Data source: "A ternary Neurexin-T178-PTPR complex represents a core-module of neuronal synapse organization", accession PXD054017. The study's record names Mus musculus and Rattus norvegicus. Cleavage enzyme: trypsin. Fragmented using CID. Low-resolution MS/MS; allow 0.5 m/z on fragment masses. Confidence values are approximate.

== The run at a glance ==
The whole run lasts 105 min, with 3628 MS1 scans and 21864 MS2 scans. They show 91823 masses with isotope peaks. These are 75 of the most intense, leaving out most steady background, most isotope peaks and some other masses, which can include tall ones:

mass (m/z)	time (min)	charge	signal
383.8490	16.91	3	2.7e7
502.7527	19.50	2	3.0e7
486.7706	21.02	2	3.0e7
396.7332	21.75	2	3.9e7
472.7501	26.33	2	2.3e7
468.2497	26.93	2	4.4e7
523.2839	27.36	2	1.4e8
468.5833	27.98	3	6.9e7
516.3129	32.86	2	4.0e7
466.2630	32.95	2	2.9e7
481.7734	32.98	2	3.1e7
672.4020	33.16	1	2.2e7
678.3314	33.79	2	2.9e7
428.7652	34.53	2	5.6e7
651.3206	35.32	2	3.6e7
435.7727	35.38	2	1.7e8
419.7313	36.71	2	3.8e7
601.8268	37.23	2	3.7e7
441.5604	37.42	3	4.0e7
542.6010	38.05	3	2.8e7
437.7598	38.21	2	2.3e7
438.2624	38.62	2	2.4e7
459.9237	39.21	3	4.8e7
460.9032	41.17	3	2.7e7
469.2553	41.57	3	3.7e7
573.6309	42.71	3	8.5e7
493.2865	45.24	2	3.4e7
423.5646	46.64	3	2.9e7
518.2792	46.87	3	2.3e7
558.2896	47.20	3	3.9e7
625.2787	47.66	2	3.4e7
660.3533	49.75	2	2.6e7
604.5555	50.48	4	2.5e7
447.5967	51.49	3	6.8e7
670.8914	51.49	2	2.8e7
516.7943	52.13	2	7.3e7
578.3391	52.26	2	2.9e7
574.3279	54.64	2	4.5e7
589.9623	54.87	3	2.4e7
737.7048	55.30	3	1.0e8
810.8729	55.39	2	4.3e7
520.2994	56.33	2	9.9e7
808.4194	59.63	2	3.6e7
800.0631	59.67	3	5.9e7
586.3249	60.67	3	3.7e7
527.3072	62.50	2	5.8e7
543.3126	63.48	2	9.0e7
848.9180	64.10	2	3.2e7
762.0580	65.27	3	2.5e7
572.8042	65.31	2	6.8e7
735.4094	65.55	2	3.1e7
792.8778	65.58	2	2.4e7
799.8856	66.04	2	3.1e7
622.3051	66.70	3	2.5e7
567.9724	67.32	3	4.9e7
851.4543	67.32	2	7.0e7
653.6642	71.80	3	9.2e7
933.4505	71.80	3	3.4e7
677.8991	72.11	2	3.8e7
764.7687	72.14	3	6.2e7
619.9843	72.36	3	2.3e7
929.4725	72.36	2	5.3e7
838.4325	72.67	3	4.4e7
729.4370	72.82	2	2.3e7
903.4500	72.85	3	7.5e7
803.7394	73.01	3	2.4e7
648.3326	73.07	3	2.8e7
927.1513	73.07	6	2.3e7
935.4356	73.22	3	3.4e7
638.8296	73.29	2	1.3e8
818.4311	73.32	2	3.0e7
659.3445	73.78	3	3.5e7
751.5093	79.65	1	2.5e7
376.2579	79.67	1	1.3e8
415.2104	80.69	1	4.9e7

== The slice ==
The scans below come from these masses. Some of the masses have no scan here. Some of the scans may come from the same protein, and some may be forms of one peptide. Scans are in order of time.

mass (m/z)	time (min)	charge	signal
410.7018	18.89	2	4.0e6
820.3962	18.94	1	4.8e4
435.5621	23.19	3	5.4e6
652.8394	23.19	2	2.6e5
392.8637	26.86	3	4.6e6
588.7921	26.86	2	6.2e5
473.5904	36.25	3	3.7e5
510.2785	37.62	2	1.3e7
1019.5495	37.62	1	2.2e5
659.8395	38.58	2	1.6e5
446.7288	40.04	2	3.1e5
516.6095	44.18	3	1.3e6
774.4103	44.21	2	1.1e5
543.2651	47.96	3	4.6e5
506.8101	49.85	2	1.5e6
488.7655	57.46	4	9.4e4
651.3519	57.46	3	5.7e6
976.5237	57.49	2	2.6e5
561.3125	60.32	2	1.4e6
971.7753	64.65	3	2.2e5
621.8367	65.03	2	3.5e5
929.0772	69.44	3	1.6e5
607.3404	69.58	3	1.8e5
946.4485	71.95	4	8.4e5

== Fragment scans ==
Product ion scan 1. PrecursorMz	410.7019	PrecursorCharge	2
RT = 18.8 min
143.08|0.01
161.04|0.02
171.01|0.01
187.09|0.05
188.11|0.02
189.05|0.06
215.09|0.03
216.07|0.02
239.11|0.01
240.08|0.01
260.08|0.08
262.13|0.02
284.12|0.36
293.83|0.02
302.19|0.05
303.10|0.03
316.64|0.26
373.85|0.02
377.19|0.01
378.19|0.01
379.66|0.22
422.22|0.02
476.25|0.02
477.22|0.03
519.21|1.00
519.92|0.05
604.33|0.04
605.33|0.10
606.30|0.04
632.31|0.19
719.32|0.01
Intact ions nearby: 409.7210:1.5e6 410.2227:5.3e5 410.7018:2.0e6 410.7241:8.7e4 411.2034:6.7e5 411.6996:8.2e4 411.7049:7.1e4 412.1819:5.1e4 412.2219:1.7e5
Assignment: TSLPC(cam)SR 99%
Peak annotations: 161.04 a2 | 189.05 b2 | 260.08 y4++ | 262.13 y2 | 284.12 b3-H2O | 302.19 b3 | 316.64 y5++ | 422.22 y3 | 519.21 y4 | 632.31 y5

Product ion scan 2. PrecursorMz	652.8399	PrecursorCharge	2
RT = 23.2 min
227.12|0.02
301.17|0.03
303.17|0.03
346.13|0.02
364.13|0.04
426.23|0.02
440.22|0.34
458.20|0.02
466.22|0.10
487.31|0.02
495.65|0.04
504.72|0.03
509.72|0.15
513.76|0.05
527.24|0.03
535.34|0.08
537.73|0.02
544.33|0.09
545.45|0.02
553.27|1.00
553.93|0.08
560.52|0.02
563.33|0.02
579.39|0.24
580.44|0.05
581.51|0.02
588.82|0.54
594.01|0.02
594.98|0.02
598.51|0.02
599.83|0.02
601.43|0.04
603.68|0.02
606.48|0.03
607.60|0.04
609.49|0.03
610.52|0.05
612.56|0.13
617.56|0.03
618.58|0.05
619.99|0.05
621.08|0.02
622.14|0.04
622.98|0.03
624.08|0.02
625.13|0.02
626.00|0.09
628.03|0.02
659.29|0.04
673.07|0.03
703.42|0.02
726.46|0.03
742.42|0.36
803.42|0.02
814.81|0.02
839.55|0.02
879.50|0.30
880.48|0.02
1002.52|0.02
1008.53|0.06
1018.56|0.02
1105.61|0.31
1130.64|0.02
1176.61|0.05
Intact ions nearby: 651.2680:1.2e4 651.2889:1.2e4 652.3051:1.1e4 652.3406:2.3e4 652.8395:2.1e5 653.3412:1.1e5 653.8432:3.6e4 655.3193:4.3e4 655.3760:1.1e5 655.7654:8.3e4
Assignment: KAPEHYLYQR 99%
Peak annotations: 303.17 y2 | 426.23 b4 | 440.22 y6++ | 466.22 y3 | 535.34 a5 | 544.33 y8-H2O++ | 553.27 y8++ | 563.33 b5 | 579.39 y4 | 580.44 y4 13C | 588.82 y9++ | 726.46 b6 | 742.42 y5 | 839.55 b7 | 879.50 y6 | 880.48 y6 13C | 1002.52 b8 | 1008.53 y7 | 1105.61 y8 | 1130.64 b9 | 1176.61 y9

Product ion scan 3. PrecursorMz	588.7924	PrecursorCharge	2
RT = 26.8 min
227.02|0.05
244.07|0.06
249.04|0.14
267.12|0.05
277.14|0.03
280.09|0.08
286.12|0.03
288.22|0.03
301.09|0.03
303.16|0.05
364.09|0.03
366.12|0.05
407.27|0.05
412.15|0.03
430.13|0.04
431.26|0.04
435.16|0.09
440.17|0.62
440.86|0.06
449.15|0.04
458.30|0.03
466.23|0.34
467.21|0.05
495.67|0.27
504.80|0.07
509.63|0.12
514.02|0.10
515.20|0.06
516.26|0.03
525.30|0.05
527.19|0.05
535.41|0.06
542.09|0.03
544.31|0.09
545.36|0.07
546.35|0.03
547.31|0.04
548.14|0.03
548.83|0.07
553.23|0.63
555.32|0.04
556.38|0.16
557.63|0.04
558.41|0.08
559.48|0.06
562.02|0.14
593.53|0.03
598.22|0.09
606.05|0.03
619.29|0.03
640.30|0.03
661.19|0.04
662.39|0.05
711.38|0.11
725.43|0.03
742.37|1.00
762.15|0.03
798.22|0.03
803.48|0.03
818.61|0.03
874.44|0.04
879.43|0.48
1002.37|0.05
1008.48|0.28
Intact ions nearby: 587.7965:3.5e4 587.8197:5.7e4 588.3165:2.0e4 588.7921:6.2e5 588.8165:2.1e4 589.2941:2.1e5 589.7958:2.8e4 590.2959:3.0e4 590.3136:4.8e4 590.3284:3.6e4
Compared with scan 2, this peptide measures about 128.09 Da lighter. The peaks in common include scan 2's y2, y3, y5, y6, y6++, y7 and y8++. Shifted by that mass: scan 2's b5 to 435.16 (b4 here), b6 to 598.22 (b5 here), b7 to 711.38 (b6 here), b8 to 874.44 (b7 here), b9 to 1002.37 (b8 here).
Assignment: APEHYLYQR 99%
Peak annotations: 280.09 b3-H2O | 286.12 y2-NH3 | 303.16 y2 | 435.16 b4 | 440.17 y6++ | 466.23 y3 | 467.21 y3 13C | 495.67 y7-H2O++ | 544.31 y8-H2O++ | 553.23 y8++ | 598.22 b5 | 711.38 b6 | 725.43 y5-NH3 | 742.37 y5 | 874.44 b7 | 879.43 y6 | 1002.37 b8 | 1008.48 y7

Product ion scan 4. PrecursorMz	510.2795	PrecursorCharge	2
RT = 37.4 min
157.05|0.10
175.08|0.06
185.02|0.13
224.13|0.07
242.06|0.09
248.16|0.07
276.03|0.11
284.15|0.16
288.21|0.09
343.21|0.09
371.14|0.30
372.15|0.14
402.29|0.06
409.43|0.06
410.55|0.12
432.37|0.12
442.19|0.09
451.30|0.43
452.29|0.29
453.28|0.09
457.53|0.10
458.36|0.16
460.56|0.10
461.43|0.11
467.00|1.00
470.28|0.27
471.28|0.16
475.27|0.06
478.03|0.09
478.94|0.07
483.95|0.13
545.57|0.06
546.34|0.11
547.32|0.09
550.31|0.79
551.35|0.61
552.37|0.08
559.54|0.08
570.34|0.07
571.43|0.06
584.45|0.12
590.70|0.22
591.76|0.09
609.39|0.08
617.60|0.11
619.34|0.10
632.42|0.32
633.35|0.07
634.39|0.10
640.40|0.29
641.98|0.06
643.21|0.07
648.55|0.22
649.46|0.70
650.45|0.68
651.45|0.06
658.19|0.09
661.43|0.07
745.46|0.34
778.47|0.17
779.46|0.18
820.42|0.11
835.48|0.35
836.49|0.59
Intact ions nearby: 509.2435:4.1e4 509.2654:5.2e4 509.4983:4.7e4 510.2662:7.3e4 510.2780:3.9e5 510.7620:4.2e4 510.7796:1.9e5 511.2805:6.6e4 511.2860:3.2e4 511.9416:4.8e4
Assignment: SPGEVVYLR 99%
Peak annotations: 157.05 a2 or y1-H2O | 175.08 y1 | 185.02 b2 | 224.13 b3-H2O | 242.06 b3 | 288.21 y2 | 343.21 a4 | 371.14 b4 | 451.30 y3 | 467.00 y8++ | 470.28 b5 | 550.31 y4 | 632.42 y5-NH3 | 633.35 y5-NH3 13C | 649.46 y5 | 778.47 y6 | 835.48 y7

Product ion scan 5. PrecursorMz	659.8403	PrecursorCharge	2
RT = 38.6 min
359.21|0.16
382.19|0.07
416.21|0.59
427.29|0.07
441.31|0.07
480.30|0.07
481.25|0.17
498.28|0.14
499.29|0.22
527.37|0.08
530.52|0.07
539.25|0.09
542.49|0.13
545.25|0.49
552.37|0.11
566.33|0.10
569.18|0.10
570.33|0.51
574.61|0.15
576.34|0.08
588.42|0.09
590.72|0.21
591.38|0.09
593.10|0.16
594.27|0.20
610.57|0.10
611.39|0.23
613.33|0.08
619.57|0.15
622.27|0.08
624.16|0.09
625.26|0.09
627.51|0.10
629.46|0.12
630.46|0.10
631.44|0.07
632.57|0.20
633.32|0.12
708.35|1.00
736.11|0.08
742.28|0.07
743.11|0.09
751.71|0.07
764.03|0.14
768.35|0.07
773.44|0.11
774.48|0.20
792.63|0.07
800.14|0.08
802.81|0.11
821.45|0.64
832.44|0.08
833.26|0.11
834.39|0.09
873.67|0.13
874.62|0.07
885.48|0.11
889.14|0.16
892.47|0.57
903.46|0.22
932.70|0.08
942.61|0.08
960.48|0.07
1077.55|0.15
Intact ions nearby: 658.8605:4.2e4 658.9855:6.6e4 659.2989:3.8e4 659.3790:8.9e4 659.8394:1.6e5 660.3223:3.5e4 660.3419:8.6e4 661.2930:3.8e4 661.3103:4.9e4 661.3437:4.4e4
Assignment: GLAGQALYEGPSR 99%
Peak annotations: 359.21 y3 | 416.21 y4 | 427.29 b5 | 480.30 b6-H2O | 481.25 b6-NH3 | 498.28 b6 | 527.37 y5-H2O | 539.25 y10++ | 545.25 y5 | 594.27 b7-NH3 | 611.39 b7 | 708.35 y6 | 774.48 b8 | 821.45 y7 | 885.48 b9-H2O | 892.47 y8 | 903.46 b9 | 942.61 b10-H2O | 960.48 b10 | 1077.55 y10

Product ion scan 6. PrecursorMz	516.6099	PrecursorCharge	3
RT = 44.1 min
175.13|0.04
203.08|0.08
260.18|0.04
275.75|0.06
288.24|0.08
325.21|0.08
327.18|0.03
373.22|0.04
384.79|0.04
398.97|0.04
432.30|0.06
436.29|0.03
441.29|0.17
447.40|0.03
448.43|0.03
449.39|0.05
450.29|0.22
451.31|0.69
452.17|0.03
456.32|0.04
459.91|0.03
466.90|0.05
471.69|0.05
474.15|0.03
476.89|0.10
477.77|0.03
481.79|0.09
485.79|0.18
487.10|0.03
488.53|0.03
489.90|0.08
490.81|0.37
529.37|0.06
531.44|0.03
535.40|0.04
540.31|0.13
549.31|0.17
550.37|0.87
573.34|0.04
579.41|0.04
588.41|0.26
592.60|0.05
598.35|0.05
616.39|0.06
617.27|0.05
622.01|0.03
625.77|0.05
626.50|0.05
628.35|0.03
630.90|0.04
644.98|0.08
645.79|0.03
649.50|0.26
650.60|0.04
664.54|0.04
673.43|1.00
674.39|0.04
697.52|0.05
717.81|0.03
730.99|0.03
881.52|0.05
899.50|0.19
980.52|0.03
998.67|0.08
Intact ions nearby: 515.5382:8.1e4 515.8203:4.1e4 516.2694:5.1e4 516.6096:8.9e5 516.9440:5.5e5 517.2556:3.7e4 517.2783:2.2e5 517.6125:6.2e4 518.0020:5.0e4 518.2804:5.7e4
Relative to scan 4, this peptide measures about 528.26 Da heavier. Shared peaks include that scan's y2, y3, y4, y5 and y8++. Shifted by that mass: that scan's b4 to 899.50 (b9 here), b5 to 998.67 (b10 here).
Assignment: SDGLRSPGEVVYLR 99%
Peak annotations: 203.08 b2 | 260.18 b3 | 288.24 y2 | 325.21 y5++ | 373.22 b4 | 441.29 b9-H2O++ | 450.29 b9++ | 451.31 y3 | 452.17 y3 13C | 466.90 y8++ | 481.79 y13-H2O+++ | 490.81 b10-H2O++ | 529.37 b5 | 540.31 b11-H2O++ | 549.31 b11++ | 550.37 y4 | 588.41 y10++ or a6 | 598.35 b6-H2O | 616.39 b6 | 630.90 b12++ | 644.98 y11++ | 649.50 y5 | 650.60 y5 13C | 673.43 y12++ | 730.99 y13++ | 881.52 b9-H2O | 899.50 b9 | 980.52 b10-H2O | 998.67 b10

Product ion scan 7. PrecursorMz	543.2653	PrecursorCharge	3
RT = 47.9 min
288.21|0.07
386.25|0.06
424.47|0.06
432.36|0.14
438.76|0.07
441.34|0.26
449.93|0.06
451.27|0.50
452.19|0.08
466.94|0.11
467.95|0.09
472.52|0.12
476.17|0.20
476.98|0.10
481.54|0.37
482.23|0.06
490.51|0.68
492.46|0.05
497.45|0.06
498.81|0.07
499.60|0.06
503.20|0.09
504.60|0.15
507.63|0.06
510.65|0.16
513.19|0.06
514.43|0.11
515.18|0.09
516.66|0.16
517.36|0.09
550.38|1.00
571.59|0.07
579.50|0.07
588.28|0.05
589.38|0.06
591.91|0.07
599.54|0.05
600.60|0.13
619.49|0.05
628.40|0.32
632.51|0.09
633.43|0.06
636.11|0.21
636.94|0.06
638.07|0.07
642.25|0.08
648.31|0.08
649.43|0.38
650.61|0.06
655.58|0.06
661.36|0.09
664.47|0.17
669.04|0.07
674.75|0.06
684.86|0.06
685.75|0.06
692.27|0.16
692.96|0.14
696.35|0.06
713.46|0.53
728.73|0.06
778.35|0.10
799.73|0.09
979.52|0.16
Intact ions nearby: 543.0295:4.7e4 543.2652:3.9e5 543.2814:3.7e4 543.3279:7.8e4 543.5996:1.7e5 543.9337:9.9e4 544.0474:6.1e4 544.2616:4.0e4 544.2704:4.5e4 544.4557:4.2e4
Against scan 6, this peptide measures about 79.97 Da heavier. Recurring here: scan 6's y2, y3, y4, y5 and y8++. Moved by the same mass, divided by the ion's charge: scan 6's b6 to 696.35, b9 to 979.52, b9++ to 490.51, b11++ to 589.38, y11++ to 684.86.
Assignment: SDGLRS(ph)PGEVVYLR 95%
Peak annotations: 288.21 y2 | 441.34 b9-H3PO4++ | 451.27 y3 | 452.19 y3 13C | 466.94 y8++ | 476.17 y12+++ | 490.51 b9++ | 510.65 precursor-H3PO4+++ | 514.43 y13+++ | 550.38 y4 | 579.50 y10-H3PO4++ | 589.38 b11++ | 628.40 y10++ | 636.11 y11-H3PO4++ | 649.43 y5 | 650.61 y5 13C | 664.47 y12-H3PO4++ | 684.86 y11++ | 696.35 b6 | 713.46 y12++ | 778.35 y6 | 979.52 b9

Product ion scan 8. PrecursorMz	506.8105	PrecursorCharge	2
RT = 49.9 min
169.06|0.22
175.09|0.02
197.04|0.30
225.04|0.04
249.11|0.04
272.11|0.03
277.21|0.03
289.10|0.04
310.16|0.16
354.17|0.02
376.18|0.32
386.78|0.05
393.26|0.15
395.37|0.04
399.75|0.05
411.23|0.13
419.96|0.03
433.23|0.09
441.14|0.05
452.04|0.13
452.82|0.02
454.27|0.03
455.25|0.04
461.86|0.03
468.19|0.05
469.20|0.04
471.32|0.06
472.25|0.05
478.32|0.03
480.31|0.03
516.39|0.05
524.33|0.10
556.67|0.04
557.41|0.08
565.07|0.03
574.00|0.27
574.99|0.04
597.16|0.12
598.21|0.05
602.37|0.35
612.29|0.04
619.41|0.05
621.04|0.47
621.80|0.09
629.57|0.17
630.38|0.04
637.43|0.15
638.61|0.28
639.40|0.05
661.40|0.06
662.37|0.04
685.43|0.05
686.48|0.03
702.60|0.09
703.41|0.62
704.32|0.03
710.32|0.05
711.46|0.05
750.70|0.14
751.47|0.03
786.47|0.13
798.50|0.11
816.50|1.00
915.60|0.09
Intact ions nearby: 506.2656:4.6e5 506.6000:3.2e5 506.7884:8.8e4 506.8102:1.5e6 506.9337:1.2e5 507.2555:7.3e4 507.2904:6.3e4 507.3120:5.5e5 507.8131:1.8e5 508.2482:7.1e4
Assignment: PVLTLLSNR 99%
Peak annotations: 169.06 a2 | 175.09 y1 | 197.04 b2 | 272.11 y2-NH3 | 289.10 y2 | 310.16 b3 | 376.18 y3 | 393.26 b4-H2O | 411.23 b4 | 471.32 y4-H2O | 524.33 b5 | 602.37 y5 | 619.41 b6-H2O | 637.43 b6 | 685.43 y6-H2O | 703.41 y6 | 704.32 y6 13C | 798.50 y7-H2O | 816.50 y7 | 915.60 y8

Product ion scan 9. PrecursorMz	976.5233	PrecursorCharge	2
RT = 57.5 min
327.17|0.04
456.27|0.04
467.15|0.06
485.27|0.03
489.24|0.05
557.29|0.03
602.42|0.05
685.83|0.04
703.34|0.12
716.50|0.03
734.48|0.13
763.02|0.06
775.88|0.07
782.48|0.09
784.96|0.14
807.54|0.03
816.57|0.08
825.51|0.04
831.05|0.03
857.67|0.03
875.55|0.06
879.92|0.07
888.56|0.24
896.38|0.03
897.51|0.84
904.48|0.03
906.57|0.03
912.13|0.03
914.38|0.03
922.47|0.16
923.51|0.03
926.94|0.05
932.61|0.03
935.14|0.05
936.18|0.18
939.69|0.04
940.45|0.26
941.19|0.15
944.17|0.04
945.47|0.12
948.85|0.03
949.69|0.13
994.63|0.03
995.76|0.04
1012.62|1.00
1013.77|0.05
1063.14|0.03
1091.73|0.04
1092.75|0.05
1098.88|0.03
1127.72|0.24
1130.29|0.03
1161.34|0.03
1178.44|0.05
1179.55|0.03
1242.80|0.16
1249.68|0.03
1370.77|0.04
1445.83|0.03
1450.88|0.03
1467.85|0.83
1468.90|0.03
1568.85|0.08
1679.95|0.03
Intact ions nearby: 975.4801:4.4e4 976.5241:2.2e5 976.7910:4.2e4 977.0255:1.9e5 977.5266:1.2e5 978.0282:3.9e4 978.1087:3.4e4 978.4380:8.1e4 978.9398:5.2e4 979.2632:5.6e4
Relative to scan 8, the neutral mass is about 939.43 Da heavier. Recurring here: scan 8's y5, y6 and y7. Shifted by that mass: that scan's b3 to 1249.68 (b12 here).
Assignment: GTPQTPKDDPVLTLLSNR 99%
Peak annotations: 485.27 b5 | 489.24 y4 | 602.42 y5 | 685.83 y12++ | 703.34 y6 | 734.48 y13++ | 784.96 y14++ | 807.54 b8-H2O | 816.57 y7 | 825.51 b8 | 888.56 y16-H2O++ | 897.51 y16++ | 922.47 b9-H2O | 940.45 b9 | 994.63 y9-H2O | 1012.62 y9 | 1013.77 y9 13C | 1127.72 y10 | 1242.80 y11 | 1249.68 b12 | 1370.77 y12 | 1445.83 b14-H2O | 1450.88 y13-NH3 | 1467.85 y13 | 1468.90 y13 13C | 1568.85 y14 | 1679.95 y15-NH3

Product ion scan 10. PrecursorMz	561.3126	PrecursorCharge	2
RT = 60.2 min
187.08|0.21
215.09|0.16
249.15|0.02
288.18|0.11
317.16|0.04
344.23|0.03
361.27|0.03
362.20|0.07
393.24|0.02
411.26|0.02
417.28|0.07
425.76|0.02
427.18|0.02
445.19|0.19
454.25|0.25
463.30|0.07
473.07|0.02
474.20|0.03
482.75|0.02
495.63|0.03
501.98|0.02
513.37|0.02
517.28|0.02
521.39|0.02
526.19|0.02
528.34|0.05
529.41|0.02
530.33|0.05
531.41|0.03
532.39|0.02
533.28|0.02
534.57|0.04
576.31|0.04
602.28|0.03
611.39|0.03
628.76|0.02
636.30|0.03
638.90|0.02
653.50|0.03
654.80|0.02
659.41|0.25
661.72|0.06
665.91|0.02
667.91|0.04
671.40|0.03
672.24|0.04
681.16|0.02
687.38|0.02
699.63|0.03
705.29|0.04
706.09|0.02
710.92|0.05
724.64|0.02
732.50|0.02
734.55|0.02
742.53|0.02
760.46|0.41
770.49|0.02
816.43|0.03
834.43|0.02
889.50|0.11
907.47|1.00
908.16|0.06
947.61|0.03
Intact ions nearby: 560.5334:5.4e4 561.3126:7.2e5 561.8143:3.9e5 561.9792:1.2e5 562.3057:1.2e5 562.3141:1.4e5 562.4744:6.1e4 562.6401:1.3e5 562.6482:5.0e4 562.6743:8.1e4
Assignment: TLFTLEELR 99%
Peak annotations: 187.08 a2 | 215.09 b2 | 288.18 y2 | 344.23 b3-H2O | 362.20 b3 | 417.28 y3 | 445.19 b4-H2O | 454.25 y7++ | 463.30 b4 | 528.34 y4-H2O | 529.41 y4-H2O 13C | 576.31 b5 | 659.41 y5 | 687.38 b6-H2O | 705.29 b6 | 706.09 b6 13C | 760.46 y6 | 816.43 b7-H2O | 834.43 b7 | 889.50 y7-H2O | 907.47 y7 | 947.61 b8

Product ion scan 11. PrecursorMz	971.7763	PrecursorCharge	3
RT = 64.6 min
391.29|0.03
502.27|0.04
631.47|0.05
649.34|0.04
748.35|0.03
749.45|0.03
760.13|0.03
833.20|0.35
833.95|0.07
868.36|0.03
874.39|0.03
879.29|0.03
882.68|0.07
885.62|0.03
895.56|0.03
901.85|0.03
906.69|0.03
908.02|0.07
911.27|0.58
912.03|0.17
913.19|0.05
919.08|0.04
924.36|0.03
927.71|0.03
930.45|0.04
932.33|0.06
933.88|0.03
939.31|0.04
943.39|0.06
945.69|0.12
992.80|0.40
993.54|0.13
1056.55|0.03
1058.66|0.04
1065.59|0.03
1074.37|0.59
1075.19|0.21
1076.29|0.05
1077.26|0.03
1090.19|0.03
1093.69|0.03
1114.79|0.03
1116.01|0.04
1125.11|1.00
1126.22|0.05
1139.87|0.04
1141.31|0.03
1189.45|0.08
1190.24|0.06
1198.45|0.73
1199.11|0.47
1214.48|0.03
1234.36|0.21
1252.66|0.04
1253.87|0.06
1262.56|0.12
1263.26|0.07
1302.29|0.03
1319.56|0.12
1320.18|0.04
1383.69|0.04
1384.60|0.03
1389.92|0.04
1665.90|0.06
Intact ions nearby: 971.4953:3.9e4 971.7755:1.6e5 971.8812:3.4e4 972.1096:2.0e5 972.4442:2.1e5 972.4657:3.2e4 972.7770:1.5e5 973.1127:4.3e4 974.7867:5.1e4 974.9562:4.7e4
Assignment: FENGAFTYYGVPAIMTSAC(cam)SDNDVRK 98%
Peak annotations: 391.29 b3 | 502.27 b5-NH3 | 631.47 y5 | 649.34 b6-NH3 | 833.20 y15++ or y7 | 911.27 y17++ | 930.45 b8 | 992.80 y18++ | 993.54 y8 | 1074.37 y19++ | 1189.45 y21-H2O++ or y21-NH3++ | 1198.45 y21++ | 1199.11 b22++ | 1252.66 y11 | 1262.56 y23++ | 1319.56 y24++

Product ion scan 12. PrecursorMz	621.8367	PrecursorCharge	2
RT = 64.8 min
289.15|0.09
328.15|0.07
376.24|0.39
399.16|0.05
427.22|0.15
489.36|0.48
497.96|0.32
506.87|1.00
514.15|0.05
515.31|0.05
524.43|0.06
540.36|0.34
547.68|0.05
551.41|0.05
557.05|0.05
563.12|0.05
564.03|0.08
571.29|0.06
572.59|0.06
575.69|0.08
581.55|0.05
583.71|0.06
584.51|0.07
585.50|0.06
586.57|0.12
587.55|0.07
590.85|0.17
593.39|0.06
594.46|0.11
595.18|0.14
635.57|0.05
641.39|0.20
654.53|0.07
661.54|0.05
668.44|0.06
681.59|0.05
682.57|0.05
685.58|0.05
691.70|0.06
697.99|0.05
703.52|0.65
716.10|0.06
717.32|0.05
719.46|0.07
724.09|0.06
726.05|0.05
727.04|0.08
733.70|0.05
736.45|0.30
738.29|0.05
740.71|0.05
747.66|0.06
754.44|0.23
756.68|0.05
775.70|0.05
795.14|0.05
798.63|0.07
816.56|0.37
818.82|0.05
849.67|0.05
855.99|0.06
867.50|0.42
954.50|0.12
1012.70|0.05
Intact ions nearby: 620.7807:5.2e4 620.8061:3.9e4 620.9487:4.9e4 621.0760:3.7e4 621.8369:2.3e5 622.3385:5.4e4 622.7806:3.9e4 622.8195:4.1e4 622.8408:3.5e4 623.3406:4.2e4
Compared with scan 8, this peptide measures about 230.05 Da heavier. Shared peaks include that scan's y2, y3, y6 and y7. Moved by the same mass: that scan's b2 to 427.22 (b4 here), b3 to 540.36 (b5 here), b4 to 641.39 (b6 here), b5 to 754.44 (b7 here), b6 to 867.50 (b8 here).
Assignment: DDPVLTLLSNR 99%
Peak annotations: 289.15 y2 | 328.15 b3 | 376.24 y3 | 399.16 a4 | 427.22 b4 | 489.36 y4 | 497.96 y9-H2O++ | 506.87 y9++ | 540.36 b5 | 641.39 b6 | 703.52 y6 | 736.45 b7-H2O | 754.44 b7 | 798.63 y7-H2O | 816.56 y7 | 867.50 b8 | 954.50 b9 | 1012.70 y9

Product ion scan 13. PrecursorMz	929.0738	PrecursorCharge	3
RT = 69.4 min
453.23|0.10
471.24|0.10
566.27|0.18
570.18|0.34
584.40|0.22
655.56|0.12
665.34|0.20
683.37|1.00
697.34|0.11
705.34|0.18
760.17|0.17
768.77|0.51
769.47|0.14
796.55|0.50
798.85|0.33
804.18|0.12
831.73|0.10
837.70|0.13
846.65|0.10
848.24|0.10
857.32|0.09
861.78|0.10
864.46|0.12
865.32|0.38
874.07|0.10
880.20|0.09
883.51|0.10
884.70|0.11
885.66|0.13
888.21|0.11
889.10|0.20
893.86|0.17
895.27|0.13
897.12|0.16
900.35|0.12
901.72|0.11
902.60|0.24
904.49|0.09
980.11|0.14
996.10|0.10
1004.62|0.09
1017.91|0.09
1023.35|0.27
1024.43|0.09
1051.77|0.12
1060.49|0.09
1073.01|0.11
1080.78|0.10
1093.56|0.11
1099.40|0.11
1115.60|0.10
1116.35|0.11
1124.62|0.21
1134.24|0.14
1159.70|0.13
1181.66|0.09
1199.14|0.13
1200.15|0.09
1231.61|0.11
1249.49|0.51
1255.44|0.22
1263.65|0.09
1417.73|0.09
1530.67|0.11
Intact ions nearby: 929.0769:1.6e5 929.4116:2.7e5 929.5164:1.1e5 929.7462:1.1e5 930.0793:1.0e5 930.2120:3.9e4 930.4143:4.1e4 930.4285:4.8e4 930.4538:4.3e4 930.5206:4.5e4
Compared with scan 11, the neutral mass is about 128.11 Da lighter. Recurring here: scan 11's b22++. Shifted by that mass, divided by the ion's charge: that scan's y8 to 865.32 (y7 here), y21++ to 1134.24 (y20++ here).
Assignment: FENGAFTYYGVPAIMTSAC(cam)SDNDVR 90%
Peak annotations: 705.34 y6 | 768.77 y14++ | 848.24 y7-NH3 | 865.32 y7 | 1023.35 y9 | 1024.43 y9 13C | 1060.49 y19++ | 1093.56 b9 | 1134.24 y20++ | 1199.14 b22++ | 1249.49 b11 | 1255.44 y11 | 1417.73 b13 | 1530.67 b14

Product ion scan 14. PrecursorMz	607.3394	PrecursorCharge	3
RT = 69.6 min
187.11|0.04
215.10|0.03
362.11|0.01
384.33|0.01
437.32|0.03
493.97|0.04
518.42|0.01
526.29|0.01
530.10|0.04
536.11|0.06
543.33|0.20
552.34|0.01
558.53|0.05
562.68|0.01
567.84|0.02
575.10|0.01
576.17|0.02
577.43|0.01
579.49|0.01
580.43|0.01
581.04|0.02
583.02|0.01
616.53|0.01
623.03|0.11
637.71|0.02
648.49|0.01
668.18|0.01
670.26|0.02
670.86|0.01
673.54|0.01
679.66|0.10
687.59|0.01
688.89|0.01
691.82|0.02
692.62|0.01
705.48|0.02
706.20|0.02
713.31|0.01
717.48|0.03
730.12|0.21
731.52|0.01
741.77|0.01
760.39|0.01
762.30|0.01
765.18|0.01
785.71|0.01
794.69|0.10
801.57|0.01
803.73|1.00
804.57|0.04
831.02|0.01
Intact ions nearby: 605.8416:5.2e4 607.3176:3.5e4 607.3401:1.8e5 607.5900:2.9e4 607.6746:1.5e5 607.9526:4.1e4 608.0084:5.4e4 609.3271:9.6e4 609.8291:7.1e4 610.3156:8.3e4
Assignment: TLFTLEELRAQMLVR 99%
Peak annotations: 187.11 a2 | 215.10 b2 | 437.32 y7++ | 493.97 y8++ | 536.11 y13+++ | 543.33 b9-H2O++ | 623.03 y10++ | 679.66 y11++ | 730.12 y12++ | 794.69 y13-H2O++ | 803.73 y13++

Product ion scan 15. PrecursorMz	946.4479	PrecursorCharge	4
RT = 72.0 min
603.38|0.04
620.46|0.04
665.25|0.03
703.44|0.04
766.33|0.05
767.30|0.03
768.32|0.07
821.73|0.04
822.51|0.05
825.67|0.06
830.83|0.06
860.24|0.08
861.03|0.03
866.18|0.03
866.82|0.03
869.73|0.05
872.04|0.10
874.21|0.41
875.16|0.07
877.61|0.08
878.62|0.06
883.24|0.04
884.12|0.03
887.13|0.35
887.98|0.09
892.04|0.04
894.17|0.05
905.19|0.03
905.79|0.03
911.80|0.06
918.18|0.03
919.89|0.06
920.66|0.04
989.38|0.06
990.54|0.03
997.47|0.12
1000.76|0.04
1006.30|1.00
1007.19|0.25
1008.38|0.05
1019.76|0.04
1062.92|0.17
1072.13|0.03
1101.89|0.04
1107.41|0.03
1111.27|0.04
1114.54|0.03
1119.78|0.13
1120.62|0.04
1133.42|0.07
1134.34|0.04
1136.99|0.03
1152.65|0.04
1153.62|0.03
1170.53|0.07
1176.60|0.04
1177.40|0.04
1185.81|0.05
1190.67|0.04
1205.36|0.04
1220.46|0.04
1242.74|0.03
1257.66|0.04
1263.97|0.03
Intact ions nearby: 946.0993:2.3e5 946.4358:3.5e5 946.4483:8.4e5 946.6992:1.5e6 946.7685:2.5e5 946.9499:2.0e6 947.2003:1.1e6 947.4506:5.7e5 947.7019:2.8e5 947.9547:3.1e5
Assignment: SDFGGSNTQLYSSSNNLYTPDYSVHILSDVQFVK 99%
Peak annotations: 620.46 y5 | 665.25 b7 | 766.33 b8 | 767.30 b8 13C | 822.51 y7 | 872.04 y23+++ | 874.21 y15++ | 887.13 b17++ | 997.47 y17-H2O++ or y17-NH3++ | 1006.30 y17++ | 1062.92 y18++ | 1119.78 y19++ | 1170.53 b11 | 1185.81 y10 | 1257.66 b12

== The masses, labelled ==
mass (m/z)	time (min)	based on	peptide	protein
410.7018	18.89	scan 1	TSLPC(cam)SR	Cnnm1
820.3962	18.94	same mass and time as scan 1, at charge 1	TSLPC(cam)SR	Cnnm1
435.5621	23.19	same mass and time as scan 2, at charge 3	KAPEHYLYQR	Cnnm1
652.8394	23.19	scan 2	KAPEHYLYQR	Cnnm1
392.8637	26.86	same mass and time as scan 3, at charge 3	APEHYLYQR	Cnnm1
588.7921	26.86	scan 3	APEHYLYQR	Cnnm1
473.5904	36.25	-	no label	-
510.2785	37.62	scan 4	SPGEVVYLR	Cnnm1
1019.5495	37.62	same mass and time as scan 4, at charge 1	SPGEVVYLR	Cnnm1
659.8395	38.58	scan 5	GLAGQALYEGPSR	Kcnt1
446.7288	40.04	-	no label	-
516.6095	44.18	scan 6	SDGLRSPGEVVYLR	Cnnm1
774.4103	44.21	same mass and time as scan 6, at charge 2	SDGLRSPGEVVYLR	Cnnm1
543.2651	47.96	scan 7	SDGLRS(ph)PGEVVYLR	Cnnm1
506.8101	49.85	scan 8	PVLTLLSNR	Cnnm1
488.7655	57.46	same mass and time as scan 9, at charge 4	GTPQTPKDDPVLTLLSNR	Cnnm1
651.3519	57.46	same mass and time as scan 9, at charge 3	GTPQTPKDDPVLTLLSNR	Cnnm1
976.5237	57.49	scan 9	GTPQTPKDDPVLTLLSNR	Cnnm1
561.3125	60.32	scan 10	TLFTLEELR	Myo1d
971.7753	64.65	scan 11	FENGAFTYYGVPAIMTSAC(cam)SDNDVRK	Cnnm1
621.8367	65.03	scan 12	DDPVLTLLSNR	Cnnm1
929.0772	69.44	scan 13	FENGAFTYYGVPAIMTSAC(cam)SDNDVR	Cnnm1
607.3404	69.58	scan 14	TLFTLEELRAQMLVR	Myo1d
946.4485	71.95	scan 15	SDFGGSNTQLYSSSNNLYTPDYSVHILSDVQFVK	Cnnm1

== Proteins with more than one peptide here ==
- Scans 1, 2, 3, 4, 6, 7, 8, 9, 11, 12, 13 and 15: 11 peptides of Metal transporter CNNM1 (Cnnm1, Q0GA42, Mus musculus). These scans cover residues 655-664, 690-715, 747-780 and 820-858 of its 951 residues.
- Scans 10 and 14: 2 peptides of Unconventional myosin-Id (Myo1d, Q5SYD0, Mus musculus). These scans cover residues 686-700 of its 1006 residues.